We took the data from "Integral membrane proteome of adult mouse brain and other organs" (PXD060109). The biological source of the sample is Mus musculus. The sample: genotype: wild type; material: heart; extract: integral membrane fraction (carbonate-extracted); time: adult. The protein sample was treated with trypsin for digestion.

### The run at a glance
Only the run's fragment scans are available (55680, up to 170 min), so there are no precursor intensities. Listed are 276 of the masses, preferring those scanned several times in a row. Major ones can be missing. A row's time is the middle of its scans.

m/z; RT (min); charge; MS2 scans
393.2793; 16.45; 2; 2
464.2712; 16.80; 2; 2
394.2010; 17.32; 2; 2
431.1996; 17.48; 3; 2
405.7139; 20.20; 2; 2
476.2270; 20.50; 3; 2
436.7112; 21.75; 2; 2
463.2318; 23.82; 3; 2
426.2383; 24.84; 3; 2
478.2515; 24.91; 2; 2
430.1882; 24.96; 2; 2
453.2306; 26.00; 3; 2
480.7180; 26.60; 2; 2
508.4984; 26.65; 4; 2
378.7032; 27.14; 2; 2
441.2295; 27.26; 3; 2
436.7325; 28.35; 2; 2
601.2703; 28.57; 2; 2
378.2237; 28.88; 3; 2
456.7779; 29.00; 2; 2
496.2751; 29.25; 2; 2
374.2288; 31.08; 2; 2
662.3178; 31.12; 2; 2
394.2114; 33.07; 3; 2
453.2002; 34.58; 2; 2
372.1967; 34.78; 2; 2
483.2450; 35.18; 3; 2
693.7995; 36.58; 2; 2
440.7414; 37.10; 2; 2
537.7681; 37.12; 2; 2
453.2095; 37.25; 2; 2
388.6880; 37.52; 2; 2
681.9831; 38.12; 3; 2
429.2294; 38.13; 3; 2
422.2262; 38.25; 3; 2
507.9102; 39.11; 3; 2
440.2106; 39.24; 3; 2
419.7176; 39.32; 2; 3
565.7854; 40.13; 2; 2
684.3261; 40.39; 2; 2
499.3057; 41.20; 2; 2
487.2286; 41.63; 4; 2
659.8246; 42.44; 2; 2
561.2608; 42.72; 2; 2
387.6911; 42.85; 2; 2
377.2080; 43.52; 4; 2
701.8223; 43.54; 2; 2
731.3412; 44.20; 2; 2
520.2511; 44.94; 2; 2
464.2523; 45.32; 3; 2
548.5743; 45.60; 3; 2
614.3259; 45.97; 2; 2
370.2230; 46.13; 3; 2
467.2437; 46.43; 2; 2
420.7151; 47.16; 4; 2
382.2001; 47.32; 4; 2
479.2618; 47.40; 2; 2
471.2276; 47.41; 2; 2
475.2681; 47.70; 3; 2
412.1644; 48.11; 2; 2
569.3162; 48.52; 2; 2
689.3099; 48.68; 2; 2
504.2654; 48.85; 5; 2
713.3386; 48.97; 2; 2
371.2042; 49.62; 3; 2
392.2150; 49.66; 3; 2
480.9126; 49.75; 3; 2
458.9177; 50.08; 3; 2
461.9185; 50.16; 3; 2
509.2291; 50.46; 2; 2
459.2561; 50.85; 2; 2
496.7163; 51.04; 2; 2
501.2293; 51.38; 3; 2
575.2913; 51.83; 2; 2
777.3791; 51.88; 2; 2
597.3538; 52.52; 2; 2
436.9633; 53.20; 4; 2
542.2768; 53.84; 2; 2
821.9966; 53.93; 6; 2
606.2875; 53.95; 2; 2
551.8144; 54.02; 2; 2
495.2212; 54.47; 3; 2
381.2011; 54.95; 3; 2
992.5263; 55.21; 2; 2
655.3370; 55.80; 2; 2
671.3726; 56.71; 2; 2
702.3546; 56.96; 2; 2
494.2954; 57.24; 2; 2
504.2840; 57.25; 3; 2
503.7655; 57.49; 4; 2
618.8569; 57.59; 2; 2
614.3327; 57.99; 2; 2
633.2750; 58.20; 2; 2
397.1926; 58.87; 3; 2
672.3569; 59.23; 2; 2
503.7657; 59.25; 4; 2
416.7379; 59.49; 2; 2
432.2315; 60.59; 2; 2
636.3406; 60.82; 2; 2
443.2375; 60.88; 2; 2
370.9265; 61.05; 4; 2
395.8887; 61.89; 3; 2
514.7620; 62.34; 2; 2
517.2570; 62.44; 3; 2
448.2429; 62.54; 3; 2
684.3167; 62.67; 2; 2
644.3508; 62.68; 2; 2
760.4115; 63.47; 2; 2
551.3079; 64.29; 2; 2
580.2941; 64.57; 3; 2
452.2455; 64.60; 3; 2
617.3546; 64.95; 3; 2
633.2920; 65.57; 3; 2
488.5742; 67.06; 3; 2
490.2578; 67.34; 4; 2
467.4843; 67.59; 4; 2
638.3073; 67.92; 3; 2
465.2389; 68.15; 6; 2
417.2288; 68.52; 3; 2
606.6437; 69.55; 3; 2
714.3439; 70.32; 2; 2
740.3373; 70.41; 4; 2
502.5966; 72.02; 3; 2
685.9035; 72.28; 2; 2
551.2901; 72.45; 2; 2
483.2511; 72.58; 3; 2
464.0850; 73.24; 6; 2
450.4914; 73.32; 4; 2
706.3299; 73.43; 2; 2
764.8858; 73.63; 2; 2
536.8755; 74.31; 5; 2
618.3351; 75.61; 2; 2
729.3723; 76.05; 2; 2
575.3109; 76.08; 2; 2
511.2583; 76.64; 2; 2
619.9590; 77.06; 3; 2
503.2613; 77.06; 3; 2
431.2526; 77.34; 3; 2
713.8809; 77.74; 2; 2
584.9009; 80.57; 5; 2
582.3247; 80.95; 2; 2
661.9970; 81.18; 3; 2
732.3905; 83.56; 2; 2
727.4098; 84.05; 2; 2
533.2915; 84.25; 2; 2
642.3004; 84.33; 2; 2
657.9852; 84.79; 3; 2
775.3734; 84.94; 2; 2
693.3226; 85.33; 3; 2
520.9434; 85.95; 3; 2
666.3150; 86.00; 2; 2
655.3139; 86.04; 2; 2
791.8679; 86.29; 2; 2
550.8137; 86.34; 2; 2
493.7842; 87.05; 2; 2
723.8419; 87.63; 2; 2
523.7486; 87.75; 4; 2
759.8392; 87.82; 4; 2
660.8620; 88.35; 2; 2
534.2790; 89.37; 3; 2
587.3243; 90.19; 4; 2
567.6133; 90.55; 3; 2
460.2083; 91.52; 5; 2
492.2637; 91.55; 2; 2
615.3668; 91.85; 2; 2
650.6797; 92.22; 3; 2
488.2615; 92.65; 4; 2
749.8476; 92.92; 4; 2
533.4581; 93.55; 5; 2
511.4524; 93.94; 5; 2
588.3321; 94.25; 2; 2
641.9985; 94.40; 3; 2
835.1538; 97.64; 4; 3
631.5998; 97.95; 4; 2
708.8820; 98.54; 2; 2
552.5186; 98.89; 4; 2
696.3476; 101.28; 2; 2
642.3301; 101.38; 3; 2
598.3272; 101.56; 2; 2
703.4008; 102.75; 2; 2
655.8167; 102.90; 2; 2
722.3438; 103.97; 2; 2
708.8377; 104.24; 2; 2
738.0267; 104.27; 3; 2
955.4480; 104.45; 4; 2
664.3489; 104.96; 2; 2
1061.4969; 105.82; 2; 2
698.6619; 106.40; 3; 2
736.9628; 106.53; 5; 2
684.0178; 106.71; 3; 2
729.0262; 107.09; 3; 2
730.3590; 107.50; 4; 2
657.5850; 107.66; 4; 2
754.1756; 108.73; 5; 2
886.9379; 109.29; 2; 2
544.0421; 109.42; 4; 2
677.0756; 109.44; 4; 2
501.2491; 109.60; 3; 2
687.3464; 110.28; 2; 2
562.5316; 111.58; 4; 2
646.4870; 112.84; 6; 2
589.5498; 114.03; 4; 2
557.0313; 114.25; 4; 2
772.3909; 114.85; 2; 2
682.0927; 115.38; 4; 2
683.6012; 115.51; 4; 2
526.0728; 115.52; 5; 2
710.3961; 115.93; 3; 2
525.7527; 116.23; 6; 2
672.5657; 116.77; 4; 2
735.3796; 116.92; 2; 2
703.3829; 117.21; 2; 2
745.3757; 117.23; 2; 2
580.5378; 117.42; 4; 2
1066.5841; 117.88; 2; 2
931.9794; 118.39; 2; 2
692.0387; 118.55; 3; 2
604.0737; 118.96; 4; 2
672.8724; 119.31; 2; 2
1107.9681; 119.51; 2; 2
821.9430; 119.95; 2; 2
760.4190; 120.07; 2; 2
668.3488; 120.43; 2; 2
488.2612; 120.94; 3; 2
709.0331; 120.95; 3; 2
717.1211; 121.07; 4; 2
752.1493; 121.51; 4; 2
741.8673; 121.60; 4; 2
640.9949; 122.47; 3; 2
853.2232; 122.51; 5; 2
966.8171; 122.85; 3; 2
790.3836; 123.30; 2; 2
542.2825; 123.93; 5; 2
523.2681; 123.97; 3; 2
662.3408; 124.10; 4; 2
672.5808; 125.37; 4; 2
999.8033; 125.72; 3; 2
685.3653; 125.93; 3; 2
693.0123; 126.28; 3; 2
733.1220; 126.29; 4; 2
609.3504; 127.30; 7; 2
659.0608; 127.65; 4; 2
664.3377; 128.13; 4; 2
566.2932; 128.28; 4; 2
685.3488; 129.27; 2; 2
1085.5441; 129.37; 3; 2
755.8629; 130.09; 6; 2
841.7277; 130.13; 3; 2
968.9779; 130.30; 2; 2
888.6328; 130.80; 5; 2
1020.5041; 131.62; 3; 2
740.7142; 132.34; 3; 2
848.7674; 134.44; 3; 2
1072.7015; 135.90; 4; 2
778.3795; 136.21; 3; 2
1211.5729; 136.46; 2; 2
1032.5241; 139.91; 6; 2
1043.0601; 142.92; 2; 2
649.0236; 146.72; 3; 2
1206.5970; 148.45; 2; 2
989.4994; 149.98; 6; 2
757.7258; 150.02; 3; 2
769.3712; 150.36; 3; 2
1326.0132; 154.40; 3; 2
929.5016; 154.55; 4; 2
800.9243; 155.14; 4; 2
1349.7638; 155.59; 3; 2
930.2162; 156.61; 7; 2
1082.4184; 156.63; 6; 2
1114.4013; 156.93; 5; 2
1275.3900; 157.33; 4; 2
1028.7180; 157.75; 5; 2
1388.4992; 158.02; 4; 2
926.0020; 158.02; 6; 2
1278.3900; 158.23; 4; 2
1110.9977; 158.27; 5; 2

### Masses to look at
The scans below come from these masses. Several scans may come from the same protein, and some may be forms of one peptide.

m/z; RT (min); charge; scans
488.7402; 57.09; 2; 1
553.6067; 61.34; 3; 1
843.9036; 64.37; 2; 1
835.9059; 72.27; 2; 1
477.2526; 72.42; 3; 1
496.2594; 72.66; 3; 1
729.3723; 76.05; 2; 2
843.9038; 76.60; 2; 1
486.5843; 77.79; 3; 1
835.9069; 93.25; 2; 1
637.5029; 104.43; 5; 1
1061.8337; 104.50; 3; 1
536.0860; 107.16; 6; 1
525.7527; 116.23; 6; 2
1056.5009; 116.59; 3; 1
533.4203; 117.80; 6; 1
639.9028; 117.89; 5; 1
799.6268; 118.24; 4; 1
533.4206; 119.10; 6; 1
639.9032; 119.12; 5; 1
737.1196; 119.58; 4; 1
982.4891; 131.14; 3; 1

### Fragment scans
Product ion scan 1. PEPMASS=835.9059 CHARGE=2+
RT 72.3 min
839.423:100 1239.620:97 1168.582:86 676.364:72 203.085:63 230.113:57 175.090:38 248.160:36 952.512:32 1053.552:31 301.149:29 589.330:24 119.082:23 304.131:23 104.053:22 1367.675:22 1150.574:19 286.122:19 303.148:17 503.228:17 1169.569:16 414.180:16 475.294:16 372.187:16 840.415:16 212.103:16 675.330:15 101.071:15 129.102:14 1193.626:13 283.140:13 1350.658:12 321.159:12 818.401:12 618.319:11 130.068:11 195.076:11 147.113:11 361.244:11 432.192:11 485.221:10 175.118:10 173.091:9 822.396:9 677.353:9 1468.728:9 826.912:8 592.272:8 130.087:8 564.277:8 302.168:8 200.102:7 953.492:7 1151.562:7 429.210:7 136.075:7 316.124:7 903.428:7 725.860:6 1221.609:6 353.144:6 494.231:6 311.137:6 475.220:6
Fragment assignments:
- y1 +K, 147.113
- y2 +T, 248.160
- y3 +I, 361.244
- y5 +NN, 589.330
- y6 +S, 676.364
- y7 +Y, 839.423
- y8 +L, 952.512
- y9 +T, 1053.552
- y10 +S(+27.99), 1168.582
- y11 +A, 1239.620
- y12 +Q, 1367.675
- y13 +T, 1468.728
- b2 +MA, 203.085
- b3 +T, 304.131
- b4 +Q, 432.192
- b5 +A, 503.228
- y1-18, 129.102
- y1-17, 130.087
- y7-17, 822.396
- y10-18, 1150.574
- y10-17, 1151.562
- y11-18, 1221.609
- y12-17, 1350.658
- y13-18^2, 725.860
- b3-18, 286.122
- b4-18, 414.180
- b5-18, 485.221
- a2, 175.090
- internal AT, 173.091
- internal QA, 200.102
- internal TQ-18, 212.103
- internal TQ, 230.113
- internal ATQ-18, 283.140
- internal ATQ, 301.149
- internal SNN, 316.124
- internal ATQA, 372.187
- internal SNNI, 429.210
- imm(Q), 101.071
- imm(M), 104.053
- imm(Y), 136.075
Suggested sequence: MATQAS(+27.99)TLYSNNITK
Est. probability: 90%
Protein: NAD(P) transhydrogenase, mitochondrial (Nnt, Q61941)

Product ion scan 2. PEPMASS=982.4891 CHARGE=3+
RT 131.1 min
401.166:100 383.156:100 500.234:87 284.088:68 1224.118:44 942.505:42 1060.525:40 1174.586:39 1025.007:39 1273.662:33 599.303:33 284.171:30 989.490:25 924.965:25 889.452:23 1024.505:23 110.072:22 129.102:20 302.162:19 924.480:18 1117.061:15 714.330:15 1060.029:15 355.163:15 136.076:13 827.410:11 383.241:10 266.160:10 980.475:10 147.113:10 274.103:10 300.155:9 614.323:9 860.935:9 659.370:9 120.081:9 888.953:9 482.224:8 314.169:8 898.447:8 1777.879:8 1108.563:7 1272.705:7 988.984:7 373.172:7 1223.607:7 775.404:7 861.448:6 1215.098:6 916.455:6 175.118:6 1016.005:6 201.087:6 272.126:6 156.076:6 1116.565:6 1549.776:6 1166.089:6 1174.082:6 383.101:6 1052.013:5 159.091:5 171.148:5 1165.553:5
Fragment assignments:
- y1 +K, 147.113
- y2 +H, 284.171
- y3 +V, 383.241
- y8, 942.505
- y11 +TTK, 1272.705
- y16^2, 888.953
- y17^2 +A, 924.480
- y18^2 +E, 988.984
- y19^2 +A, 1024.505
- y20^2 +A, 1060.029
- y21^2 +L, 1116.565
- y22^2 +D, 1174.082
- y23^2 +V, 1223.607
- b4, 401.166
- b5 +V, 500.234
- b6 +V, 599.303
- b7 +D, 714.330
- b8 +L, 827.410
- b9 +A, 898.447
- y1-18, 129.102
- y2-18, 266.160
- y18-17^2, 980.475
- y19-17^2, 1016.005
- y22-17^2, 1165.553
- y23-17^2, 1215.098
- b3-18, 284.088
- b4-18, 383.156
- b5-18, 482.224
- a3, 274.103
- a4, 373.172
- internal AE, 201.087
- internal AAE, 272.126
- internal DLA, 300.155
- internal VVD, 314.169
- imm(H), 110.072
- imm(F), 120.081
- imm(Y), 136.076
- y19^2 iso1, 1025.007
Suggested sequence: (+27.99)-EGSVVVDLAAEAGGNFETTKPGELYVHK
Est. probability: 75%
Runners-up: EGS(+27.99)VVVDLAAEAGGNFETTKPGELYVHK (prob. 10%)
The site of the modification is ambiguous.
Protein: NAD(P) transhydrogenase, mitochondrial (Nnt, Q61941)

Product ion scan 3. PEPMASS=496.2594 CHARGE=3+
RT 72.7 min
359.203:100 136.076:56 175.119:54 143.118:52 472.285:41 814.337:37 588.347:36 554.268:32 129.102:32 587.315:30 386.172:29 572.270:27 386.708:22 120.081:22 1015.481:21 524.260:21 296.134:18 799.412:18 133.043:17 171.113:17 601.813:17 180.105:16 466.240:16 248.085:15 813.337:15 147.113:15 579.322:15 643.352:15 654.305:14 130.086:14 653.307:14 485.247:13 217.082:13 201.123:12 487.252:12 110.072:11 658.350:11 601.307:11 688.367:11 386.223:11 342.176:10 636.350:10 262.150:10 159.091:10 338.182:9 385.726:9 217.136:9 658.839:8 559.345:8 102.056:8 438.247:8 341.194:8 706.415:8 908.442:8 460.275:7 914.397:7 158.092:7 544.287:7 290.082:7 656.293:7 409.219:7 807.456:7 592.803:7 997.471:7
Fragment assignments:
- y1 +R, 175.119
- y2 +S, 262.150
- y3 +P, 359.203
- y3^2, 180.105
- y4 +L, 472.285
- y5 +D, 587.315
- y6 +T, 688.367
- y8 +GY, 908.442
- y11^2 +TH(+57.02)I, 658.839
- b2 +GI, 171.113
- b4 +TH(+57.02), 466.240
- b5 +I, 579.322
- b6 +G, 636.350
- b7 +Y, 799.412
- b9 +TD, 1015.481
- y1-17, 158.092
- y3-18, 341.194
- y3-17, 342.176
- b9-18, 997.471
- a2, 143.118
- a4, 438.247
- internal TD, 217.082
- internal TH(+57.02), 296.134
- internal ITH(+57.02), 409.219
- imm(H), 110.072
- imm(Y), 136.076
Suggested sequence: GITH(+57.02)IGYTDLPSR
Est. probability: 70%
Protein: NAD(P) transhydrogenase, mitochondrial (Nnt, Q61941), if the peptide is right

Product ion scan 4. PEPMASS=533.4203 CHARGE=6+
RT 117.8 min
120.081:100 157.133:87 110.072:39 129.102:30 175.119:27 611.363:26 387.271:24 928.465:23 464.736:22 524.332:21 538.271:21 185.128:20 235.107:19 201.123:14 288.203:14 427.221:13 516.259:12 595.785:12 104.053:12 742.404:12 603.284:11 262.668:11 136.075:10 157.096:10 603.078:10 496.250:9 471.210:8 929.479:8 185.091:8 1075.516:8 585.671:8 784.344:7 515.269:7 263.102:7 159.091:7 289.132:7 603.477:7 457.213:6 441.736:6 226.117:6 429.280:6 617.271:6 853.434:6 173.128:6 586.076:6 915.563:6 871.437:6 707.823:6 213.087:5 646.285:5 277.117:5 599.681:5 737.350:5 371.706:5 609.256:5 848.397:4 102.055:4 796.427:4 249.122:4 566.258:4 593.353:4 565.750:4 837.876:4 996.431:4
Fragment assignments:
- y1 +R, 175.119
- y2 +I, 288.203
- y3 +V, 387.271
- y4 +H, 524.332
- y4^2, 262.668
- y5 +S, 611.363
- y6 +M, 742.404
- y6^2, 371.706
- y7 +T(+27.99), 871.437
- y8 +G, 928.465
- y8^2, 464.736
- y9^2 +F, 538.271
- y10^2 +D, 595.785
- y13^2 +DDF, 784.344
- y14^2 +K, 848.397
- b2 +AI, 185.128
- y5-18, 593.353
- y7-18, 853.434
- y7-18^2, 427.221
- a2, 157.133
- internal SP-28, 157.096
- internal IS-28, 173.128
- internal SP, 185.091
- internal IS, 201.123
- internal PD, 213.087
- internal DF-28, 235.107
- internal FE-28, 249.122
- internal DF, 263.102
- internal FE, 277.117
- imm(E), 102.055
- imm(M), 104.053
- imm(H), 110.072
- imm(F), 120.081
Suggested sequence: AISPDKDNFHFEVKDDFDFGT(+27.99)MSHVIR
Est. probability: 90%
Protein: NAD(P) transhydrogenase, mitochondrial (Nnt, Q61941)

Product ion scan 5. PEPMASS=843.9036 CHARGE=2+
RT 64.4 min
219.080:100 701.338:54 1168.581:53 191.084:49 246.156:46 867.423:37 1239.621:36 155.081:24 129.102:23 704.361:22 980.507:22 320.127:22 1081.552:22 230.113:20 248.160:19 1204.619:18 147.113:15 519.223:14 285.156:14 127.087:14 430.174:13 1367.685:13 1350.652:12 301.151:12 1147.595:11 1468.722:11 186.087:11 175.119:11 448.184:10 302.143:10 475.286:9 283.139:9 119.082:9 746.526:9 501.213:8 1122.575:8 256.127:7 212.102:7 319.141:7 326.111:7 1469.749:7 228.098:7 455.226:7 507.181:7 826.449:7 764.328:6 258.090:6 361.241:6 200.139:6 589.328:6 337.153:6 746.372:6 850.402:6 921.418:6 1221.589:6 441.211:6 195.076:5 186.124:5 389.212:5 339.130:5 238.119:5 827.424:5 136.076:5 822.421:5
Relative to scan 1, the neutral mass is about 16.00 Da heavier. The peaks in common include that scan's y1, y2, y3, y5, y10, y11, y12 and y13. Shifted by that mass: scan 1's b2 to 219.080, b3 to 320.127, b4 to 448.184, b5 to 519.223.
Fragment assignments:
- y1 +K, 147.113
- y2 +T, 248.160
- y3 +I, 361.241
- y4 +N, 475.286
- y5 +N, 589.328
- y6 +S(+27.99), 704.361
- y7 +Y, 867.423
- y8 +L, 980.507
- y9 +T, 1081.552
- y10 +S, 1168.581
- y11 +A, 1239.621
- y12 +Q, 1367.685
- y13 +T, 1468.722
- b2 +M(+15.99)A, 219.080
- b3 +T, 320.127
- b4 +Q, 448.184
- b5 +A, 519.223
- y1-18, 129.102
- y7-17, 850.402
- y11-18, 1221.589
- y12-17, 1350.652
- b2-64, 155.081
- b3-64, 256.127
- b4-18, 430.174
- b5-64, 455.226
- b5-18, 501.213
- a2, 191.084
- internal TQ-18, 212.102
- internal TQ, 230.113
- internal ATQ-18, 283.139
- internal ATQ, 301.151
- internal YS(+27.99)NN, 507.181
- imm(Y), 136.076
Suggested sequence: M(+15.99)ATQASTLYS(+27.99)NNITK
Est. probability: 90%
Protein: NAD(P) transhydrogenase, mitochondrial (Nnt, Q61941)

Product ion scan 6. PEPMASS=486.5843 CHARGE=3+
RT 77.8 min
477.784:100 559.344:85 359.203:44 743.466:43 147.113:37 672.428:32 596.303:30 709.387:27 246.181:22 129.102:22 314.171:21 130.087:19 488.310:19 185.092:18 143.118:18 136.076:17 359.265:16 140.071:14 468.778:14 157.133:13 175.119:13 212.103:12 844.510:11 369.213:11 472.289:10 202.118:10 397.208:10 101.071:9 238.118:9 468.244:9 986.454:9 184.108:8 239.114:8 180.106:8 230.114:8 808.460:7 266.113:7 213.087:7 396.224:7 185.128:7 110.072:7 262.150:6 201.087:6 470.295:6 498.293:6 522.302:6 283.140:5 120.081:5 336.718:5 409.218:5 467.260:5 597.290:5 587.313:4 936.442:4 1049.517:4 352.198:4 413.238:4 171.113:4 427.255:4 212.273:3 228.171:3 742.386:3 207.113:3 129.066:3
Fragment assignments:
- y1 +R, 175.119
- y2 +S, 262.150
- y3 +P, 359.203
- y3^2, 180.106
- y4 +L, 472.289
- y5 +D, 587.313
- y8 +GYT(+27.99), 936.442
- y9 +I, 1049.517
- b2 +GI, 171.113
- b4 +TH, 409.218
- b5 +I, 522.302
- b7 +GY, 742.386
- b9 +T(+27.99)D, 986.454
- a2, 143.118
- imm(H), 110.072
- imm(Y), 136.076
Suggested sequence: GITHIGYT(+27.99)DLPSR
Est. probability: 90%
Protein: NAD(P) transhydrogenase, mitochondrial (Nnt, Q61941)

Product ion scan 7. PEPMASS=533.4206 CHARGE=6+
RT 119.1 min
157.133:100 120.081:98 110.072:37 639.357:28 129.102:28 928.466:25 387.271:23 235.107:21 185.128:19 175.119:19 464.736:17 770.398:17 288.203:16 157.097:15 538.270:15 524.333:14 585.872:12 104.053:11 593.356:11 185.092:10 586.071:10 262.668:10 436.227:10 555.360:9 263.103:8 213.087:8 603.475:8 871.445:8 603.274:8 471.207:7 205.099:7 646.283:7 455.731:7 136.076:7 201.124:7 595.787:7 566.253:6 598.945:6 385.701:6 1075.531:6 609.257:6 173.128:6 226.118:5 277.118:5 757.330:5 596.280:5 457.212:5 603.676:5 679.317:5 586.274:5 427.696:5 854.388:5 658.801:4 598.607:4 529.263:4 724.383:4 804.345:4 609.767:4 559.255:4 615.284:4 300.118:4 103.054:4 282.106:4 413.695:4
Fragment assignments:
- y1 +R, 175.119
- y2 +I, 288.203
- y3 +V, 387.271
- y4 +H, 524.333
- y4^2, 262.668
- y5 +S(+27.99), 639.357
- y6 +M, 770.398
- y6^2, 385.701
- y7 +T, 871.445
- y7^2, 436.227
- y8 +G, 928.466
- y8^2, 464.736
- y9 +F, 1075.531
- y9^2, 538.270
- y10^2 +D, 595.787
- b2 +AI, 185.128
- y8-18^2, 455.731
- y9-18^2, 529.263
- a2, 157.133
- internal SP-28, 157.097
- internal IS-28, 173.128
- internal SP, 185.092
- internal IS, 201.124
- internal FG, 205.099
- internal PD, 213.087
- internal DF-28, 235.107
- internal DF, 263.103
- internal FE, 277.118
- internal SPD-18, 282.106
- internal SPD, 300.118
- imm(M), 104.053
- imm(H), 110.072
- imm(F), 120.081
Suggested sequence: AISPDKDNFHFEVKDDFDFGTMS(+27.99)HVIR
Est. probability: 40%
Protein: NAD(P) transhydrogenase, mitochondrial (Nnt, Q61941), if the peptide is right

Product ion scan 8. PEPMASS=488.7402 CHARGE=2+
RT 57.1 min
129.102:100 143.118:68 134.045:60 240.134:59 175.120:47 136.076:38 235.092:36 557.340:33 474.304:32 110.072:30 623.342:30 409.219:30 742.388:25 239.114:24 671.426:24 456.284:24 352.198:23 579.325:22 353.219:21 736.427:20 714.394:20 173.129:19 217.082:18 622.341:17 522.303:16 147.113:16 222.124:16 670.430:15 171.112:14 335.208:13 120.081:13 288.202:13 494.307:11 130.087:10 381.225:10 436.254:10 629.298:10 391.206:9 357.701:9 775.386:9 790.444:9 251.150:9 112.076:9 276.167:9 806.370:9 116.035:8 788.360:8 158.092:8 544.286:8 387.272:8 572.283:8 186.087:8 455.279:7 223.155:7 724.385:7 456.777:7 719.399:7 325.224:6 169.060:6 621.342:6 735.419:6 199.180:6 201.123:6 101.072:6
Relative to scan 6, the neutral mass is about 481.27 Da lighter. Shared peaks include that scan's b2, b4, b5 and b7.
Fragment assignments:
- y1 +D, 134.045
- y2 +T, 235.092
- y7, 806.370
- b2 +GI, 171.112
- b4 +TH, 409.219
- b5 +I, 522.303
- b6 +G, 579.325
- b7 +Y, 742.388
- y1-18, 116.035
- y2-18, 217.082
- y7-18, 788.360
- b4-18, 391.206
- a2, 143.118
- a4, 381.225
- a5, 494.307
- a7, 714.394
- internal ITH, 352.198
- imm(H), 110.072
- imm(Y), 136.076
Suggested sequence: GITHIGYTD
Est. probability: 99%
Protein: NAD(P) transhydrogenase, mitochondrial (Nnt, Q61941)

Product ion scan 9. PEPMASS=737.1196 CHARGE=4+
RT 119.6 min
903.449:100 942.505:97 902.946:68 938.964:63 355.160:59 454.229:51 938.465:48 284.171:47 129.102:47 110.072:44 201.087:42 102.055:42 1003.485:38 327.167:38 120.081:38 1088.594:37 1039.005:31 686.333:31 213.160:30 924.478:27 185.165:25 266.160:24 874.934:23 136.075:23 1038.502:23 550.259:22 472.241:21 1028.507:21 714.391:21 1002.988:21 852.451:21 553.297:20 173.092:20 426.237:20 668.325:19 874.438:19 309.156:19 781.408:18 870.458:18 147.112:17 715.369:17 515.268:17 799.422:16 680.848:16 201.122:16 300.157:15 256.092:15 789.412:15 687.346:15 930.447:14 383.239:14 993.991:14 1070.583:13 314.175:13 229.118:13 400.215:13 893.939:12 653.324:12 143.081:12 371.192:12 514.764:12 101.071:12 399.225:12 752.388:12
Fragment assignments:
- y1 +K, 147.112
- y2 +H, 284.171
- y3 +V, 383.239
- y8, 942.505
- y12^2, 715.369
- y15^2 +GNF, 874.438
- y16^2 +G, 902.946
- y17^2 +A, 938.465
- y18^2 +E, 1002.988
- y19^2 +A, 1038.502
- b5, 472.241
- b7 +VD, 686.333
- b8 +L, 799.422
- b9 +A, 870.458
- y1-18, 129.102
- y2-18, 266.160
- y16-18^2, 893.939
- y18-18^2, 993.991
- b3-18, 256.092
- b4-18, 355.160
- b5-18, 454.229
- b6-18, 553.297
- b7-18, 668.325
- b8-18, 781.408
- b9-18, 852.451
- a1, 102.055
- internal AA, 143.081
- internal AE-28, 173.092
- internal AE, 201.087
- internal DL-28, 201.122
- internal DL, 229.118
- internal DLA, 300.157
- internal DLAA, 371.192
- internal VDLA, 399.225
- imm(H), 110.072
- imm(F), 120.081
- imm(Y), 136.075
- y15^2 iso1, 874.934
- y16^2 iso1, 903.449
- y17^2 iso1, 938.964
- y18^2 iso1, 1003.485
- y19^2 iso1, 1039.005
Suggested sequence: EGSVVVDLAAEAGGNFET(+27.99)TKPGELYVHK
Est. probability: 40%
Runners-up: EGSVVVDLAAEAGGNFETT(+27.99)KPGELYVHK (prob. 40%)
The site of the modification is ambiguous.
Protein: NAD(P) transhydrogenase, mitochondrial (Nnt, Q61941)

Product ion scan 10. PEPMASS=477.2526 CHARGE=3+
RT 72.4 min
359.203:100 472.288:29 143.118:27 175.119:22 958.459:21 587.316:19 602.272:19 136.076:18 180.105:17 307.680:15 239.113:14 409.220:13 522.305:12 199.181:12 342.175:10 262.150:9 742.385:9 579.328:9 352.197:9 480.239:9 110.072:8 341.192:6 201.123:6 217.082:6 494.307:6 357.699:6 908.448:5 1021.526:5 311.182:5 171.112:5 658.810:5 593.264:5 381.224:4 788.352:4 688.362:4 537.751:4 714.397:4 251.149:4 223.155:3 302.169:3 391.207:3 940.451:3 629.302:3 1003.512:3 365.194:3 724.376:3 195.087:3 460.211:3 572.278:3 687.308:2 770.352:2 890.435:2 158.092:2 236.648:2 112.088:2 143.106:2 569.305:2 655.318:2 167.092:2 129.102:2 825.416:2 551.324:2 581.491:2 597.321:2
Against scan 6, this peptide measures about 28.00 Da lighter. The peaks in common include scan 6's b5, b7, y1, y2, y3, y3^2, y4 and y5. Shifted by that mass: that scan's b9 to 958.459, y8 to 908.448, y9 to 1021.526.
Fragment assignments:
- y1 +R, 175.119
- y2 +S, 262.150
- y3 +P, 359.203
- y3^2, 180.105
- y4 +L, 472.288
- y4^2, 236.648
- y5 +D, 587.316
- y6 +T, 688.362
- y8 +GY, 908.448
- y9 +I, 1021.526
- b2 +GI, 171.112
- b4 +TH, 409.220
- b5 +I, 522.305
- b6 +G, 579.328
- b7 +Y, 742.385
- b9 +TD, 958.459
- y1-17, 158.092
- y3-18, 341.192
- y3-17, 342.175
- y5-18, 569.305
- y8-18, 890.435
- y9-18, 1003.512
- b4-18, 391.207
- b7-18, 724.376
- b8-18, 825.416
- b9-18, 940.451
- a2, 143.118
- a4, 381.224
- a5, 494.307
- a7, 714.397
- internal TD, 217.082
- internal HI-28, 223.155
- internal TH, 239.113
- internal HI, 251.149
- internal ITH, 352.197
- imm(H), 110.072
- imm(R-17), 112.088
- imm(Y), 136.076
Suggested sequence: GITHIGYTDLPSR
Est. probability: 99%
Protein: NAD(P) transhydrogenase, mitochondrial (Nnt, Q61941)

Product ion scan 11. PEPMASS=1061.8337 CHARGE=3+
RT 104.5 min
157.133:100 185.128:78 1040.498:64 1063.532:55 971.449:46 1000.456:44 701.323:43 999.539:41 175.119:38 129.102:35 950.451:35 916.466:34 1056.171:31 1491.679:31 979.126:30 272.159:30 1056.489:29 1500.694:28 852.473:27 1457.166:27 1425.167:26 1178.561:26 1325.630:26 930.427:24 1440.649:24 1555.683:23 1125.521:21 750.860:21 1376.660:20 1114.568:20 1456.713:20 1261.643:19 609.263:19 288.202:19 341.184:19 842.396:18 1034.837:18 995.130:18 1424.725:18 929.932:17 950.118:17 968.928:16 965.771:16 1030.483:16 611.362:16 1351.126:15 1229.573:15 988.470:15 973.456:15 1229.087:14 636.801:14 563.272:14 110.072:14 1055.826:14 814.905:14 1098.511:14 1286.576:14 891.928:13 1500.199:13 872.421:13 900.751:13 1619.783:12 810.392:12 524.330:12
Relative to scan 4, this peptide measures about 12.00 Da lighter. The peaks in common include that scan's b2, y1, y2, y4 and y5. Moved by the same mass, divided by the ion's charge: that scan's y8 to 916.466, y14^2 to 842.396.
Fragment assignments:
- y1 +R, 175.119
- y2 +I, 288.202
- y4 +HV, 524.330
- y5 +S, 611.362
- y8 +GTM(+15.99), 916.466
- y9 +F, 1063.532
- y10 +D, 1178.561
- y11 +F, 1325.630
- y12 +D, 1440.649
- y13 +D, 1555.683
- y14^2 +K, 842.396
- y15^2 +V, 891.928
- y18^2 +HFE, 1098.511
- y21^2 +DNF, 1286.576
- y25^2, 1500.199
- y25^3, 1000.456
- b2 +AI, 185.128
- b3 +S, 272.159
- b9, 988.470
- b10 +H, 1125.521
- b10^2, 563.272
- b11^2 +F, 636.801
- b12^2 +E, 701.323
- b13 +V, 1500.694
- b13^2, 750.860
- b14^2 +K, 814.905
- b15^2 +D, 872.421
- b16^2 +D, 929.932
- y8-64, 852.473
- y9-64, 999.539
- y10-64, 1114.568
- y12-64, 1376.660
- y14-64, 1619.783
- y14-64^2, 810.392
- y25-17^2, 1491.679
- b9-17, 971.449
- a2, 157.133
- prec-64^3, 1040.498
- prec-18^3, 1055.826
- internal PDK, 341.184
- imm(H), 110.072
- b16^2 iso1, 930.427
Suggested sequence: AISPDKDNFHFEVKDDFDFGTM(+15.99)SHVIR
Est. probability: 99%
Protein: NAD(P) transhydrogenase, mitochondrial (Nnt, Q61941)

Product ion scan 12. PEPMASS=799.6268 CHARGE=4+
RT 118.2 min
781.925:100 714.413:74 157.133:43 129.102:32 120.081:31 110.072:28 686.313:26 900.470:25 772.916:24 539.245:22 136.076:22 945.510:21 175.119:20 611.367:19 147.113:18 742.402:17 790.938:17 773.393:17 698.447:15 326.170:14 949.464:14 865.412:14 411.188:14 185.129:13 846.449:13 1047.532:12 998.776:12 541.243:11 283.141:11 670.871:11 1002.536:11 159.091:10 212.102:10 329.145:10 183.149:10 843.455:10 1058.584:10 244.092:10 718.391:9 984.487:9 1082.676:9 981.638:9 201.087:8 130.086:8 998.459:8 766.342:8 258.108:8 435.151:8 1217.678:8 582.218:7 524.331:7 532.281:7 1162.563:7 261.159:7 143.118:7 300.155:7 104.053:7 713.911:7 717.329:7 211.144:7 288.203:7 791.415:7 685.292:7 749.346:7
Fragment assignments:
- y1 +R, 175.119
- y2 +I, 288.203
- y4 +HV, 524.331
- y5 +S, 611.367
- y6 +M, 742.402
- y7 +T, 843.455
- y8 +G, 900.470
- y9 +F, 1047.532
- y10 +D, 1162.563
- b2 +AI, 185.129
- b3 +S(+27.99), 300.155
- b9-18, 998.459
- a2, 157.133
- internal IS(+27.99)P, 326.170
- imm(M), 104.053
- imm(H), 110.072
- imm(F), 120.081
Suggested sequence: AIS(+27.99)PDKDNFHFEVKDDFDFGTMSHVIR
Est. probability: 30%
Runners-up: (+27.99)-AISPDKDNFHFEVKDDFDFGTMSHVIR (prob. 5%)
The site of the modification is ambiguous.
Protein: NAD(P) transhydrogenase, mitochondrial (Nnt, Q61941), if the peptide is right

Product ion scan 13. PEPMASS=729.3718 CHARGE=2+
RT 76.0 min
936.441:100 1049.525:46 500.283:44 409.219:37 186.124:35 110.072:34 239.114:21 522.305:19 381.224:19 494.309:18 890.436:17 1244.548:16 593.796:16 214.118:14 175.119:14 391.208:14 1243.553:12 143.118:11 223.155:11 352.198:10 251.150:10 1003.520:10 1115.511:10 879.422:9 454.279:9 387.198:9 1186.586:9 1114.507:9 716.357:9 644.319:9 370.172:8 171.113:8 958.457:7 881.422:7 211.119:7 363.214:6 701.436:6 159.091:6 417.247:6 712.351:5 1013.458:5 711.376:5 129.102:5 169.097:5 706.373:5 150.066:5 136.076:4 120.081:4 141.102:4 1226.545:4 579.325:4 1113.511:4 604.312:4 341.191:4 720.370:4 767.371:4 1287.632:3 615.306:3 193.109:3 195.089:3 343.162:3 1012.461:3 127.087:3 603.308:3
The same neutral mass as scan 6, in a different charge state, but 2 min earlier. A modification may sit on another residue here, which would move the fragments between the two sites. Shared peaks include that scan's b2, b4, b5, y1, y8 and y9.
Fragment assignments:
- y1 +R, 175.119
- y3 +PS(+27.99), 387.198
- y4 +L, 500.283
- y5 +D, 615.306
- y6 +T, 716.357
- y7 +Y, 879.422
- y8 +G, 936.441
- y9 +I, 1049.525
- y10 +H, 1186.586
- y10^2, 593.796
- y11 +T, 1287.632
- y11^2, 644.319
- b2 +GI, 171.113
- b4 +TH, 409.219
- b5 +I, 522.305
- b6 +G, 579.325
- b9 +YTD, 958.457
- y3-17, 370.172
- b4-18, 391.208
- a2, 143.118
- a4, 381.224
- a5, 494.309
- prec-18^2, 720.370
- internal TH-28, 211.119
- internal HI-28, 223.155
- internal TH, 239.114
- internal HI, 251.150
- internal ITH, 352.198
- imm(H), 110.072
- imm(Y), 136.076
Suggested sequence: GITHIGYTDLPS(+27.99)R
Est. probability: 90%
Protein: NAD(P) transhydrogenase, mitochondrial (Nnt, Q61941)

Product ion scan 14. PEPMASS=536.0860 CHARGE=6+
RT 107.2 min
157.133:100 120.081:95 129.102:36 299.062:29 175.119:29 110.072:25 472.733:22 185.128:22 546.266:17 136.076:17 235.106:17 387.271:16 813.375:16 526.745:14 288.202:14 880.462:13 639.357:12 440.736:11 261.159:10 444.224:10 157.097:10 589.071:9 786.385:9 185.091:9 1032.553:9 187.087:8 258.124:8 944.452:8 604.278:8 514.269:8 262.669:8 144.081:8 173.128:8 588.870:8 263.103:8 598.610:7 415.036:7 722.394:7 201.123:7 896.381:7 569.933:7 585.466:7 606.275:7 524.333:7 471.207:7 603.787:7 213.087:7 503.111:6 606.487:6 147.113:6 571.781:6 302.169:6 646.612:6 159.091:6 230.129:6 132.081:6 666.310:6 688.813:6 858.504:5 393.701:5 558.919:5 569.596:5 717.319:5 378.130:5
Fragment assignments:
- y1 +R, 175.119
- y2 +I, 288.202
- y3 +V, 387.271
- y4 +H, 524.333
- y4^2, 262.669
- y5 +S(+27.99), 639.357
- y6 +M(+15.99), 786.385
- y6^2, 393.701
- y7^2 +T, 444.224
- y8 +G, 944.452
- y8^2, 472.733
- y9^2 +F, 546.266
- y10^2 +D, 603.787
- y15^3, 604.278
- b2 +AI, 185.128
- y6-64, 722.394
- y8-64, 880.462
- y8-64^2, 440.736
- y9-64^2, 514.269
- y10-64^2, 571.781
- a2, 157.133
- internal SP-28, 157.097
- internal IS-28, 173.128
- internal SP, 185.091
- internal IS, 201.123
- internal PD, 213.087
- internal DF-28, 235.106
- internal DF, 263.103
- internal DDF, 378.130
- internal PDKDNF, 717.319
- imm(H), 110.072
- imm(F), 120.081
Suggested sequence: AISPDKDNFHFEVKDDFDFGTM(+15.99)S(+27.99)HVIR
Est. probability: 40%
Protein: NAD(P) transhydrogenase, mitochondrial (Nnt, Q61941), if the peptide is right

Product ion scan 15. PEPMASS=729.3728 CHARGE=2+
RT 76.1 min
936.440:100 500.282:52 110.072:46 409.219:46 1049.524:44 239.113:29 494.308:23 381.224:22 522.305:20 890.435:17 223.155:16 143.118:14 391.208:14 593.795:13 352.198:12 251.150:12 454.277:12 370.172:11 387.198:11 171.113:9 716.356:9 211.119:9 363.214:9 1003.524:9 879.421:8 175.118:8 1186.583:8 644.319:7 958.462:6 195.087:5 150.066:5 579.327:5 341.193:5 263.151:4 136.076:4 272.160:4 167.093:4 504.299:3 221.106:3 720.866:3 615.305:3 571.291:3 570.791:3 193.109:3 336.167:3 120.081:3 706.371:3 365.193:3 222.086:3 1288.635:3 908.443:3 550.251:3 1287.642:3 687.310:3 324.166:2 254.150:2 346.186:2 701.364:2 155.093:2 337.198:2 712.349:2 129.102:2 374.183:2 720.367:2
The same neutral mass as scan 6, in a different charge state, but 2 min earlier. A modification may sit on another residue here, which would move the fragments between the two sites. The peaks in common include that scan's b2, b4, b5, y1, y8 and y9.
Fragment assignments:
- y1 +R, 175.118
- y3 +PS(+27.99), 387.198
- y4 +L, 500.282
- y5 +D, 615.305
- y6 +T, 716.356
- y7 +Y, 879.421
- y8 +G, 936.440
- y9 +I, 1049.524
- y10 +H, 1186.583
- y10^2, 593.795
- y11 +T, 1287.642
- y11^2, 644.319
- b2 +GI, 171.113
- b3 +T, 272.160
- b4 +H, 409.219
- b5 +I, 522.305
- b6 +G, 579.327
- b9 +YTD, 958.462
- y3-17, 370.172
- b3-18, 254.150
- b4-18, 391.208
- a2, 143.118
- a4, 381.224
- a5, 494.308
- prec-18^2, 720.367
- internal TH-28, 211.119
- internal HI-28, 223.155
- internal TH, 239.113
- internal HI, 251.150
- internal ITH, 352.198
- imm(H), 110.072
- imm(Y), 136.076
- prec-18^2 iso1, 720.866
- y11 iso1, 1288.635
Suggested sequence: GITHIGYTDLPS(+27.99)R
Est. probability: 90%
Protein: NAD(P) transhydrogenase, mitochondrial (Nnt, Q61941)

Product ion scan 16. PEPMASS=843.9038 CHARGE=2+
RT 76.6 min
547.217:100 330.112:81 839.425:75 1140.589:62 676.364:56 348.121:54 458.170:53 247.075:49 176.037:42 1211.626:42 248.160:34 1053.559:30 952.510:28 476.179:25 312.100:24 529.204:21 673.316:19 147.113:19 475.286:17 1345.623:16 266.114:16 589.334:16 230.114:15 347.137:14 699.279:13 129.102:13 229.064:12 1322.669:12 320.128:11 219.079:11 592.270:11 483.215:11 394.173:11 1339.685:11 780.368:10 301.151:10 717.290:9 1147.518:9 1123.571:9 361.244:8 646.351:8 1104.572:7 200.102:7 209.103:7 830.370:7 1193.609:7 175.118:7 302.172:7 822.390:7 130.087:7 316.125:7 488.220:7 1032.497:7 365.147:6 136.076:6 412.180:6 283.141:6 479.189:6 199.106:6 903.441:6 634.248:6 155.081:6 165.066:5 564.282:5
The same precursor as scan 5, but 12 min later. A modification may sit on another residue here, which would move the fragments between the two sites. Shared peaks include scan 5's y1, y2, y3, y4 and y5.
Fragment assignments:
- y1 +K, 147.113
- y2 +T, 248.160
- y3 +I, 361.244
- y4 +N, 475.286
- y5 +N, 589.334
- y6 +S, 676.364
- y7 +Y, 839.425
- y8 +L, 952.510
- y9 +T, 1053.559
- y10 +S, 1140.589
- y11 +A, 1211.626
- y12 +Q, 1339.685
- b1 +(+27.99)-M(+15.99), 176.037
- b2 +A, 247.075
- b3 +T, 348.121
- b4 +Q, 476.179
- b5 +A, 547.217
- b6 +S, 634.248
- y1-18, 129.102
- y1-17, 130.087
- y10-17, 1123.571
- y11-18, 1193.609
- y12-17, 1322.669
- b2-18, 229.064
- b3-18, 330.112
- b4-64, 412.180
- b4-18, 458.170
- b5-18, 529.204
- b7-18, 717.290
- b8-18, 830.370
- a2, 219.079
- a3, 320.128
- internal QA, 200.102
- internal TQ, 230.114
- internal ATQ-18, 283.141
- internal ATQ, 301.151
- internal STL, 302.172
- internal SNN, 316.125
- internal YSN-18, 347.137
- internal YSN, 365.147
- internal YSNN, 479.189
- imm(Y), 136.076
Suggested sequence: (+27.99)-M(+15.99)ATQASTLYSNNITK
Est. probability: 90%
Protein: NAD(P) transhydrogenase, mitochondrial (Nnt, Q61941)

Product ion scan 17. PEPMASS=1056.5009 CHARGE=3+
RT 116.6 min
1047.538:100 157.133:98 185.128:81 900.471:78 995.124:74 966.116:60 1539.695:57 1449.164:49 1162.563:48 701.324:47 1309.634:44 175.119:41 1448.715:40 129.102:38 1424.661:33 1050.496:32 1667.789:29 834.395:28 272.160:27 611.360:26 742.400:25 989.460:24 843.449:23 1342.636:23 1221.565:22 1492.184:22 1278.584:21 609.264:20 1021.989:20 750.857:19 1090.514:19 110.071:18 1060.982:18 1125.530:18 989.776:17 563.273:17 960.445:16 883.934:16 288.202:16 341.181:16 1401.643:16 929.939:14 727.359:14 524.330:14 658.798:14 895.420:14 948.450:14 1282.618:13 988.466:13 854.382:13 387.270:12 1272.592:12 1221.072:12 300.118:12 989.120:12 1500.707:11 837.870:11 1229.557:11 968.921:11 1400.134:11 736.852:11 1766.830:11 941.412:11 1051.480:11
Compared with scan 11, this peptide measures about 16.00 Da lighter. Recurring here: that scan's b12^2, b13, b13^2, b16^2, y1, y2, y4 and y5. Moved by the same mass: scan 11's y8 to 900.471, y9 to 1047.538, y10 to 1162.563, y11 to 1309.634, y12 to 1424.661.
Fragment assignments:
- y1 +R, 175.119
- y2 +I, 288.202
- y3 +V, 387.270
- y4 +H, 524.330
- y5 +S, 611.360
- y6 +M, 742.400
- y7 +T, 843.449
- y8 +G, 900.471
- y9 +F, 1047.538
- y10 +D, 1162.563
- y11 +F, 1309.634
- y12 +D, 1424.661
- y13 +D, 1539.695
- y14 +K, 1667.789
- y14^2, 834.395
- y15 +V, 1766.830
- y15^2, 883.934
- y16^2 +E, 948.450
- y17^2 +F, 1021.989
- y18^2 +H, 1090.514
- y20^2 +NF, 1221.072
- y21^2 +D, 1278.584
- y22^2 +K, 1342.636
- y23^2 +D, 1400.134
- y24^3 +P, 966.116
- y25^2 +S, 1492.184
- y25^3, 995.124
- b2 +AI, 185.128
- b3 +S, 272.160
- b7, 727.359
- b9 +NF, 988.466
- b10 +H, 1125.530
- b10^2, 563.273
- b11 +F, 1272.592
- b12 +E, 1401.643
- b12^2, 701.324
- b13 +V, 1500.707
- b13^2, 750.857
- b16^2 +KDD, 929.939
- b18^2 +FD, 1060.982
- a2, 157.133
- prec-18^3, 1050.496
- internal SPD, 300.118
- internal PDK, 341.181
- imm(H), 110.071
- y20^2 iso1, 1221.565
Suggested sequence: AISPDKDNFHFEVKDDFDFGTMSHVIR
Est. probability: 99%
Protein: NAD(P) transhydrogenase, mitochondrial (Nnt, Q61941)

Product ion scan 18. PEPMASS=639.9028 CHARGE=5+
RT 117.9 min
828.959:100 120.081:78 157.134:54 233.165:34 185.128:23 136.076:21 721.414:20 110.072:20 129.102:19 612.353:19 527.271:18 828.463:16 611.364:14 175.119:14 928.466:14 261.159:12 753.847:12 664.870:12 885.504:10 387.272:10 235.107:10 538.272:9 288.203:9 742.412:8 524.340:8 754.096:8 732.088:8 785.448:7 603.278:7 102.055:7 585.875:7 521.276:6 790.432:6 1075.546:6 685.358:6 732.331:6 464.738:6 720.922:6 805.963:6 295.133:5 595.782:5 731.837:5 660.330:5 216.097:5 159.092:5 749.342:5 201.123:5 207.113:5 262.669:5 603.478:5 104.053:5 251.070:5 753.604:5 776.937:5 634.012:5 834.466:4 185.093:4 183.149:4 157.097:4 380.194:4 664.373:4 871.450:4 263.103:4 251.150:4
Fragment assignments:
- y1 +R, 175.119
- y2 +I, 288.203
- y3 +V, 387.272
- y4^2 +H, 262.669
- y5 +S, 611.364
- y6 +M, 742.412
- y7 +T(+27.99), 871.450
- y8 +G, 928.466
- y8^2, 464.738
- y9 +F, 1075.546
- y9^2, 538.272
- y10^2 +D, 595.782
- b2 +AI, 185.128
- a2, 157.134
- imm(E), 102.055
- imm(M), 104.053
- imm(H), 110.072
- imm(F), 120.081
Suggested sequence: AISPDKDNFHFEVKDDFDFGT(+27.99)MSHVIR
Est. probability: 40%
Protein: NAD(P) transhydrogenase, mitochondrial (Nnt, Q61941), if the peptide is right

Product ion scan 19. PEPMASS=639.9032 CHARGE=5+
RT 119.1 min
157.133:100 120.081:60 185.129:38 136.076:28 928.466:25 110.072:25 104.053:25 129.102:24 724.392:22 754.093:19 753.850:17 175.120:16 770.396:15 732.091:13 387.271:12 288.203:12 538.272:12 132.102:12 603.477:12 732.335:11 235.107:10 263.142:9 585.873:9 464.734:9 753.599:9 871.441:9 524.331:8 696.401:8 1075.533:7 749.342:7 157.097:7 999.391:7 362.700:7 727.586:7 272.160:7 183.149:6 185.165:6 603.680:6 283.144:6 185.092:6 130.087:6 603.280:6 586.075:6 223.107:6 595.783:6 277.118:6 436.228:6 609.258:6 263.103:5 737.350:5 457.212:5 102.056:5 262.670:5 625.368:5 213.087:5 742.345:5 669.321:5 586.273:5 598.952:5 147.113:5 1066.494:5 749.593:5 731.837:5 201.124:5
Same neutral mass as scan 4, at another charge. A modification may sit on another residue here, which would move the fragments between the two sites. The peaks in common include scan 4's y3, y4, y4^2, y7, y8, y8^2, y9^2 and y10^2.
Fragment assignments:
- y1 +R, 175.120
- y2 +I, 288.203
- y3 +V, 387.271
- y4 +H, 524.331
- y4^2, 262.670
- y6 +MS(+27.99), 770.396
- y7 +T, 871.441
- y7^2, 436.228
- y8 +G, 928.466
- y8^2, 464.734
- y9 +F, 1075.533
- y9^2, 538.272
- y10^2 +D, 595.783
- y11^2 +F, 669.321
- y15^3, 598.952
- b2 +AI, 185.129
- b3 +S, 272.160
- b13-17^2, 742.345
- a2, 157.133
- internal SP-28, 157.097
- internal SP, 185.092
- internal IS, 201.124
- internal PD, 213.087
- internal DF-28, 235.107
- internal DF, 263.103
- internal FE, 277.118
- imm(E), 102.056
- imm(M), 104.053
- imm(H), 110.072
- imm(F), 120.081
Suggested sequence: AISPDKDNFHFEVKDDFDFGTMS(+27.99)HVIR
Est. probability: 85%
Protein: NAD(P) transhydrogenase, mitochondrial (Nnt, Q61941)

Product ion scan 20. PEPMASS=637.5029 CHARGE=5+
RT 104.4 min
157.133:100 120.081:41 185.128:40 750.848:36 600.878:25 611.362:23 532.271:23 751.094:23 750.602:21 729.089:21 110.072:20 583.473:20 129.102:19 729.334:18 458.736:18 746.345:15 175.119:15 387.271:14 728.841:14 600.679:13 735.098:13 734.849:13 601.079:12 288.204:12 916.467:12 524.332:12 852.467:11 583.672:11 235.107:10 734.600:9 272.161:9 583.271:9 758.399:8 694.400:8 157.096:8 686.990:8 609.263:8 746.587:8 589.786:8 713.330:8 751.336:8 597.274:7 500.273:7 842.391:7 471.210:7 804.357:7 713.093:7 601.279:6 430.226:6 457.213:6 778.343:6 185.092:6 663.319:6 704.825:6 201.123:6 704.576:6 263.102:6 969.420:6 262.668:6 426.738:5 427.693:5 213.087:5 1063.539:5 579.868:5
Same neutral mass as scan 11, at another charge and at about the same time. The peaks in common include that scan's b3, y1, y2, y4, y5, y8, y9 and y14^2.
Fragment assignments:
- y1 +R, 175.119
- y2 +I, 288.204
- y3 +V, 387.271
- y4 +H, 524.332
- y4^2, 262.668
- y5 +S, 611.362
- y6 +M(+15.99), 758.399
- y7^2 +T, 430.226
- y8 +G, 916.467
- y8^2, 458.736
- y9 +F, 1063.539
- y9^2, 532.271
- y10^2 +D, 589.786
- y11^2 +F, 663.319
- y13^2 +DD, 778.343
- y14^2 +K, 842.391
- y17^3 +FEV, 686.990
- y24^5, 583.271
- y25^5 +S, 600.679
- b2 +AI, 185.128
- b3 +S, 272.161
- y6-64, 694.400
- y8-64, 852.467
- y8-64^2, 426.738
- y9-64^2, 500.273
- y13-64^2, 746.345
- a2, 157.133
- internal SP-28, 157.096
- internal SP, 185.092
- internal IS, 201.123
- internal PD, 213.087
- internal DF-28, 235.107
- internal DF, 263.102
- imm(H), 110.072
- imm(F), 120.081
- y24^5 iso1, 583.473
- y24^5 iso2, 583.672
- y25^5 iso1, 600.878
- y25^5 iso2, 601.079
- y25^5 iso3, 601.279
Suggested sequence: AISPDKDNFHFEVKDDFDFGTM(+15.99)SHVIR
Est. probability: 99%
Protein: NAD(P) transhydrogenase, mitochondrial (Nnt, Q61941)

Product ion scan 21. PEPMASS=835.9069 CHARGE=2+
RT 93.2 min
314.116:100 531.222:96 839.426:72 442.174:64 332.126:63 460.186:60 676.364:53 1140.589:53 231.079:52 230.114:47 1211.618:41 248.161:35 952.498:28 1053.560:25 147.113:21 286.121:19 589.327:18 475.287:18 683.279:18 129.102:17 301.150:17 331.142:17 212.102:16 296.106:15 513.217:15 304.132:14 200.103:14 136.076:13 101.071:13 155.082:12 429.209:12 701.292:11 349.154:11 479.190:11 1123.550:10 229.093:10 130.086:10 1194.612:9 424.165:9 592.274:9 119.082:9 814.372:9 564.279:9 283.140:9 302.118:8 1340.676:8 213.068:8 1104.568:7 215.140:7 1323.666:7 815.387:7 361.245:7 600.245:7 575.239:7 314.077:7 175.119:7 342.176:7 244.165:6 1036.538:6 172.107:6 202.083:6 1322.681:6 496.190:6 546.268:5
Same precursor as scan 1, but 21 min later. A modification may sit on another residue here, which would move the fragments between the two sites. Shared peaks include that scan's y1, y2, y3, y5, y6, y7, y8 and y9.
Fragment assignments:
- y1 +K, 147.113
- y2 +T, 248.161
- y3 +I, 361.245
- y4 +N, 475.287
- y5 +N, 589.327
- y6 +S, 676.364
- y7 +Y, 839.426
- y8 +L, 952.498
- y9 +T, 1053.560
- y10 +S, 1140.589
- y11 +A, 1211.618
- b2 +(+27.99)-MA, 231.079
- b3 +T, 332.126
- b4 +Q, 460.186
- b5 +A, 531.222
- y1-18, 129.102
- y1-17, 130.086
- y9-17, 1036.538
- y10-17, 1123.550
- y11-17, 1194.612
- b2-18, 213.068
- b3-18, 314.116
- b4-18, 442.174
- b5-18, 513.217
- b6-18, 600.245
- b7-18, 701.292
- b8-18, 814.372
- a3, 304.132
- internal QA-28, 172.107
- internal QA, 200.103
- internal SN, 202.083
- internal TQ-18, 212.102
- internal TL, 215.140
- internal NN, 229.093
- internal TQ, 230.114
- internal ATQ-18, 283.140
- internal ATQ, 301.150
- internal NNI, 342.176
- internal SNNI, 429.209
- internal YSNN, 479.190
- imm(Q), 101.071
- imm(Y), 136.076
Suggested sequence: (+27.99)-MATQASTLYSNNITK
Est. probability: 85%
Protein: NAD(P) transhydrogenase, mitochondrial (Nnt, Q61941)

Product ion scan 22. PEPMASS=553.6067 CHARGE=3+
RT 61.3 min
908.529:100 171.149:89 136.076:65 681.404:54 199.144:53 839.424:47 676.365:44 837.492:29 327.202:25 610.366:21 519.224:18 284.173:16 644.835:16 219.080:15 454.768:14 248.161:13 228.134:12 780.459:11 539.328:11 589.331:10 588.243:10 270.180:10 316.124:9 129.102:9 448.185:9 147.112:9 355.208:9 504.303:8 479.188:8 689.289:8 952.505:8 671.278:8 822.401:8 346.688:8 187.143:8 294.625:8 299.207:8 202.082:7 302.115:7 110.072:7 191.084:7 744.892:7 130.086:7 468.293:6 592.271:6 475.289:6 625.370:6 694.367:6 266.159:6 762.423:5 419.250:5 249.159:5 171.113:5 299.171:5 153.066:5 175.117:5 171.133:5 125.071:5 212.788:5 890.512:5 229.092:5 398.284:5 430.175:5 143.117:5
Against scan 5, the neutral mass is about 27.99 Da lighter. Recurring here: scan 5's b2, b4, b5, y1, y2, y4 and y5. Shifted by that mass: scan 5's y6 to 676.365, y7 to 839.424, y8 to 952.505.
Fragment assignments:
- y1 +K, 147.112
- y2 +T, 248.161
- y4 +NI, 475.289
- y5 +N, 589.331
- y6 +S, 676.365
- y7 +Y, 839.424
- y8 +L, 952.505
- b2 +M(+15.99)A, 219.080
- b4 +TQ, 448.185
- b5 +A, 519.224
- y1-18, 129.102
- y1-17, 130.086
- y7-17, 822.401
- b3-18, 302.115
- b4-18, 430.175
- b6-18, 588.243
- b7-18, 689.289
- a2, 191.084
- internal SNN, 316.124
- internal YSNN, 479.188
- imm(Y), 136.076
Suggested sequence: M(+15.99)ATQASTLYSNNITK
Est. probability: 99%
Protein: NAD(P) transhydrogenase, mitochondrial (Nnt, Q61941)
Probably co-isolated: VVAGVAAALAHK [z=2] - b2 199.144, b3 270.180, y2 284.173, b4 327.202, y3 355.208, y4 468.293, y5 539.328, y6 610.366, y7 681.404, y9 837.492, y10 908.529

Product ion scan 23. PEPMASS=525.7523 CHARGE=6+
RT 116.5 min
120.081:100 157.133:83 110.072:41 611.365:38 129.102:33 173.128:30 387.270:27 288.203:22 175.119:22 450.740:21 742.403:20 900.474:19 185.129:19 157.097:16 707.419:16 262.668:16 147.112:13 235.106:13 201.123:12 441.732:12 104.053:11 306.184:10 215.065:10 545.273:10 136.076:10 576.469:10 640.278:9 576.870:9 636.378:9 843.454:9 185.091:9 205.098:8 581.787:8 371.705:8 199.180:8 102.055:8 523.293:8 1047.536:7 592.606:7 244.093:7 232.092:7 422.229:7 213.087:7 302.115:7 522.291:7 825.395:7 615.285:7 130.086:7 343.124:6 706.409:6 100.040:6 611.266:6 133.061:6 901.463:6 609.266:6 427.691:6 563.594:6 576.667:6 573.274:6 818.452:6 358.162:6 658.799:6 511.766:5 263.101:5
Fragment assignments:
- y1 +R, 175.119
- y2 +I, 288.203
- y3 +V, 387.270
- y4^2 +H, 262.668
- y5 +S, 611.365
- y5^2, 306.184
- y6 +M, 742.403
- y6^2, 371.705
- y7 +T, 843.454
- y7^2, 422.229
- y8 +G, 900.474
- y8^2, 450.740
- y9 +F, 1047.536
- y10^2 +D, 581.787
- y14^2, 825.395
- b2 +AI, 185.129
- y8-18^2, 441.732
- y10-17^2, 573.274
- a2, 157.133
- internal SP-28, 157.097
- internal IS-28, 173.128
- internal SP, 185.091
- internal IS, 201.123
- internal FG, 205.098
- internal PD, 213.087
- internal DF-28, 235.106
- internal DF, 263.101
- imm(E), 102.055
- imm(M), 104.053
- imm(H), 110.072
- imm(F), 120.081
Suggested sequence: AISPDKDNFHFEVKD(-18.01)DFDFGTMSHVIR
Est. probability: 15%
Runners-up: AISPDKDNFHFEVKDD(-18.01)FDFGTMSHVIR (prob. 15%)
The site of the modification is ambiguous.
Protein: NAD(P) transhydrogenase, mitochondrial (Nnt, Q61941), if the peptide is right

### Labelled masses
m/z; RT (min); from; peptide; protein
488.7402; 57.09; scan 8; GITHIGYTD; Nnt
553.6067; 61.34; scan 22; M(+15.99)ATQASTLYSNNITK; Nnt
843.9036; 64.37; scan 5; M(+15.99)ATQASTLYS(+27.99)NNITK; Nnt
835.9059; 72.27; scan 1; MATQAS(+27.99)TLYSNNITK; Nnt
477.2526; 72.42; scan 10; GITHIGYTDLPSR; Nnt
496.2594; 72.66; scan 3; GITH(+57.02)IGYTDLPSR (uncertain); Nnt, if the peptide is right
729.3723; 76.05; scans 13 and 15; GITHIGYTDLPS(+27.99)R; Nnt
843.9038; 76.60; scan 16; (+27.99)-M(+15.99)ATQASTLYSNNITK; Nnt
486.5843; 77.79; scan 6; GITHIGYT(+27.99)DLPSR; Nnt
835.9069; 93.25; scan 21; (+27.99)-MATQASTLYSNNITK; Nnt
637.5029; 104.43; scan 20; AISPDKDNFHFEVKDDFDFGTM(+15.99)SHVIR; Nnt
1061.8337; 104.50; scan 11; AISPDKDNFHFEVKDDFDFGTM(+15.99)SHVIR; Nnt
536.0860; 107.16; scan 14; AISPDKDNFHFEVKDDFDFGTM(+15.99)S(+27.99)HVIR (only a guess); Nnt, if the peptide is right
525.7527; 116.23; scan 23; AISPDKDNFHFEVKD(-18.01)DFDFGTMSHVIR (only a guess); Nnt, if the peptide is right
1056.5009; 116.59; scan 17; AISPDKDNFHFEVKDDFDFGTMSHVIR; Nnt
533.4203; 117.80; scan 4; AISPDKDNFHFEVKDDFDFGT(+27.99)MSHVIR; Nnt
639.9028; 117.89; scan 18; AISPDKDNFHFEVKDDFDFGT(+27.99)MSHVIR (only a guess); Nnt, if the peptide is right
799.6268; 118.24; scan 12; AIS(+27.99)PDKDNFHFEVKDDFDFGTMSHVIR (only a guess); Nnt, if the peptide is right
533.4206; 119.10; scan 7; AISPDKDNFHFEVKDDFDFGTMS(+27.99)HVIR (only a guess); Nnt, if the peptide is right
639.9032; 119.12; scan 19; AISPDKDNFHFEVKDDFDFGTMS(+27.99)HVIR; Nnt
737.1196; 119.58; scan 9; EGSVVVDLAAEAGGNFET(+27.99)TKPGELYVHK (site uncertain); Nnt
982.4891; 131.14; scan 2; (+27.99)-EGSVVVDLAAEAGGNFETTKPGELYVHK (site uncertain); Nnt

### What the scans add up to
- Scans 1, 2, 4, 5, 6, 8, 9, 10, 11, 13, 15, 16, 17, 19, 20, 21 and 22: 5 peptides of NAD(P) transhydrogenase, mitochondrial (Nnt, Q61941). These scans cover residues 339-394 and 398-424 of its 1086 residues. Scans 3, 7, 12, 14, 18 and 23 may belong here too.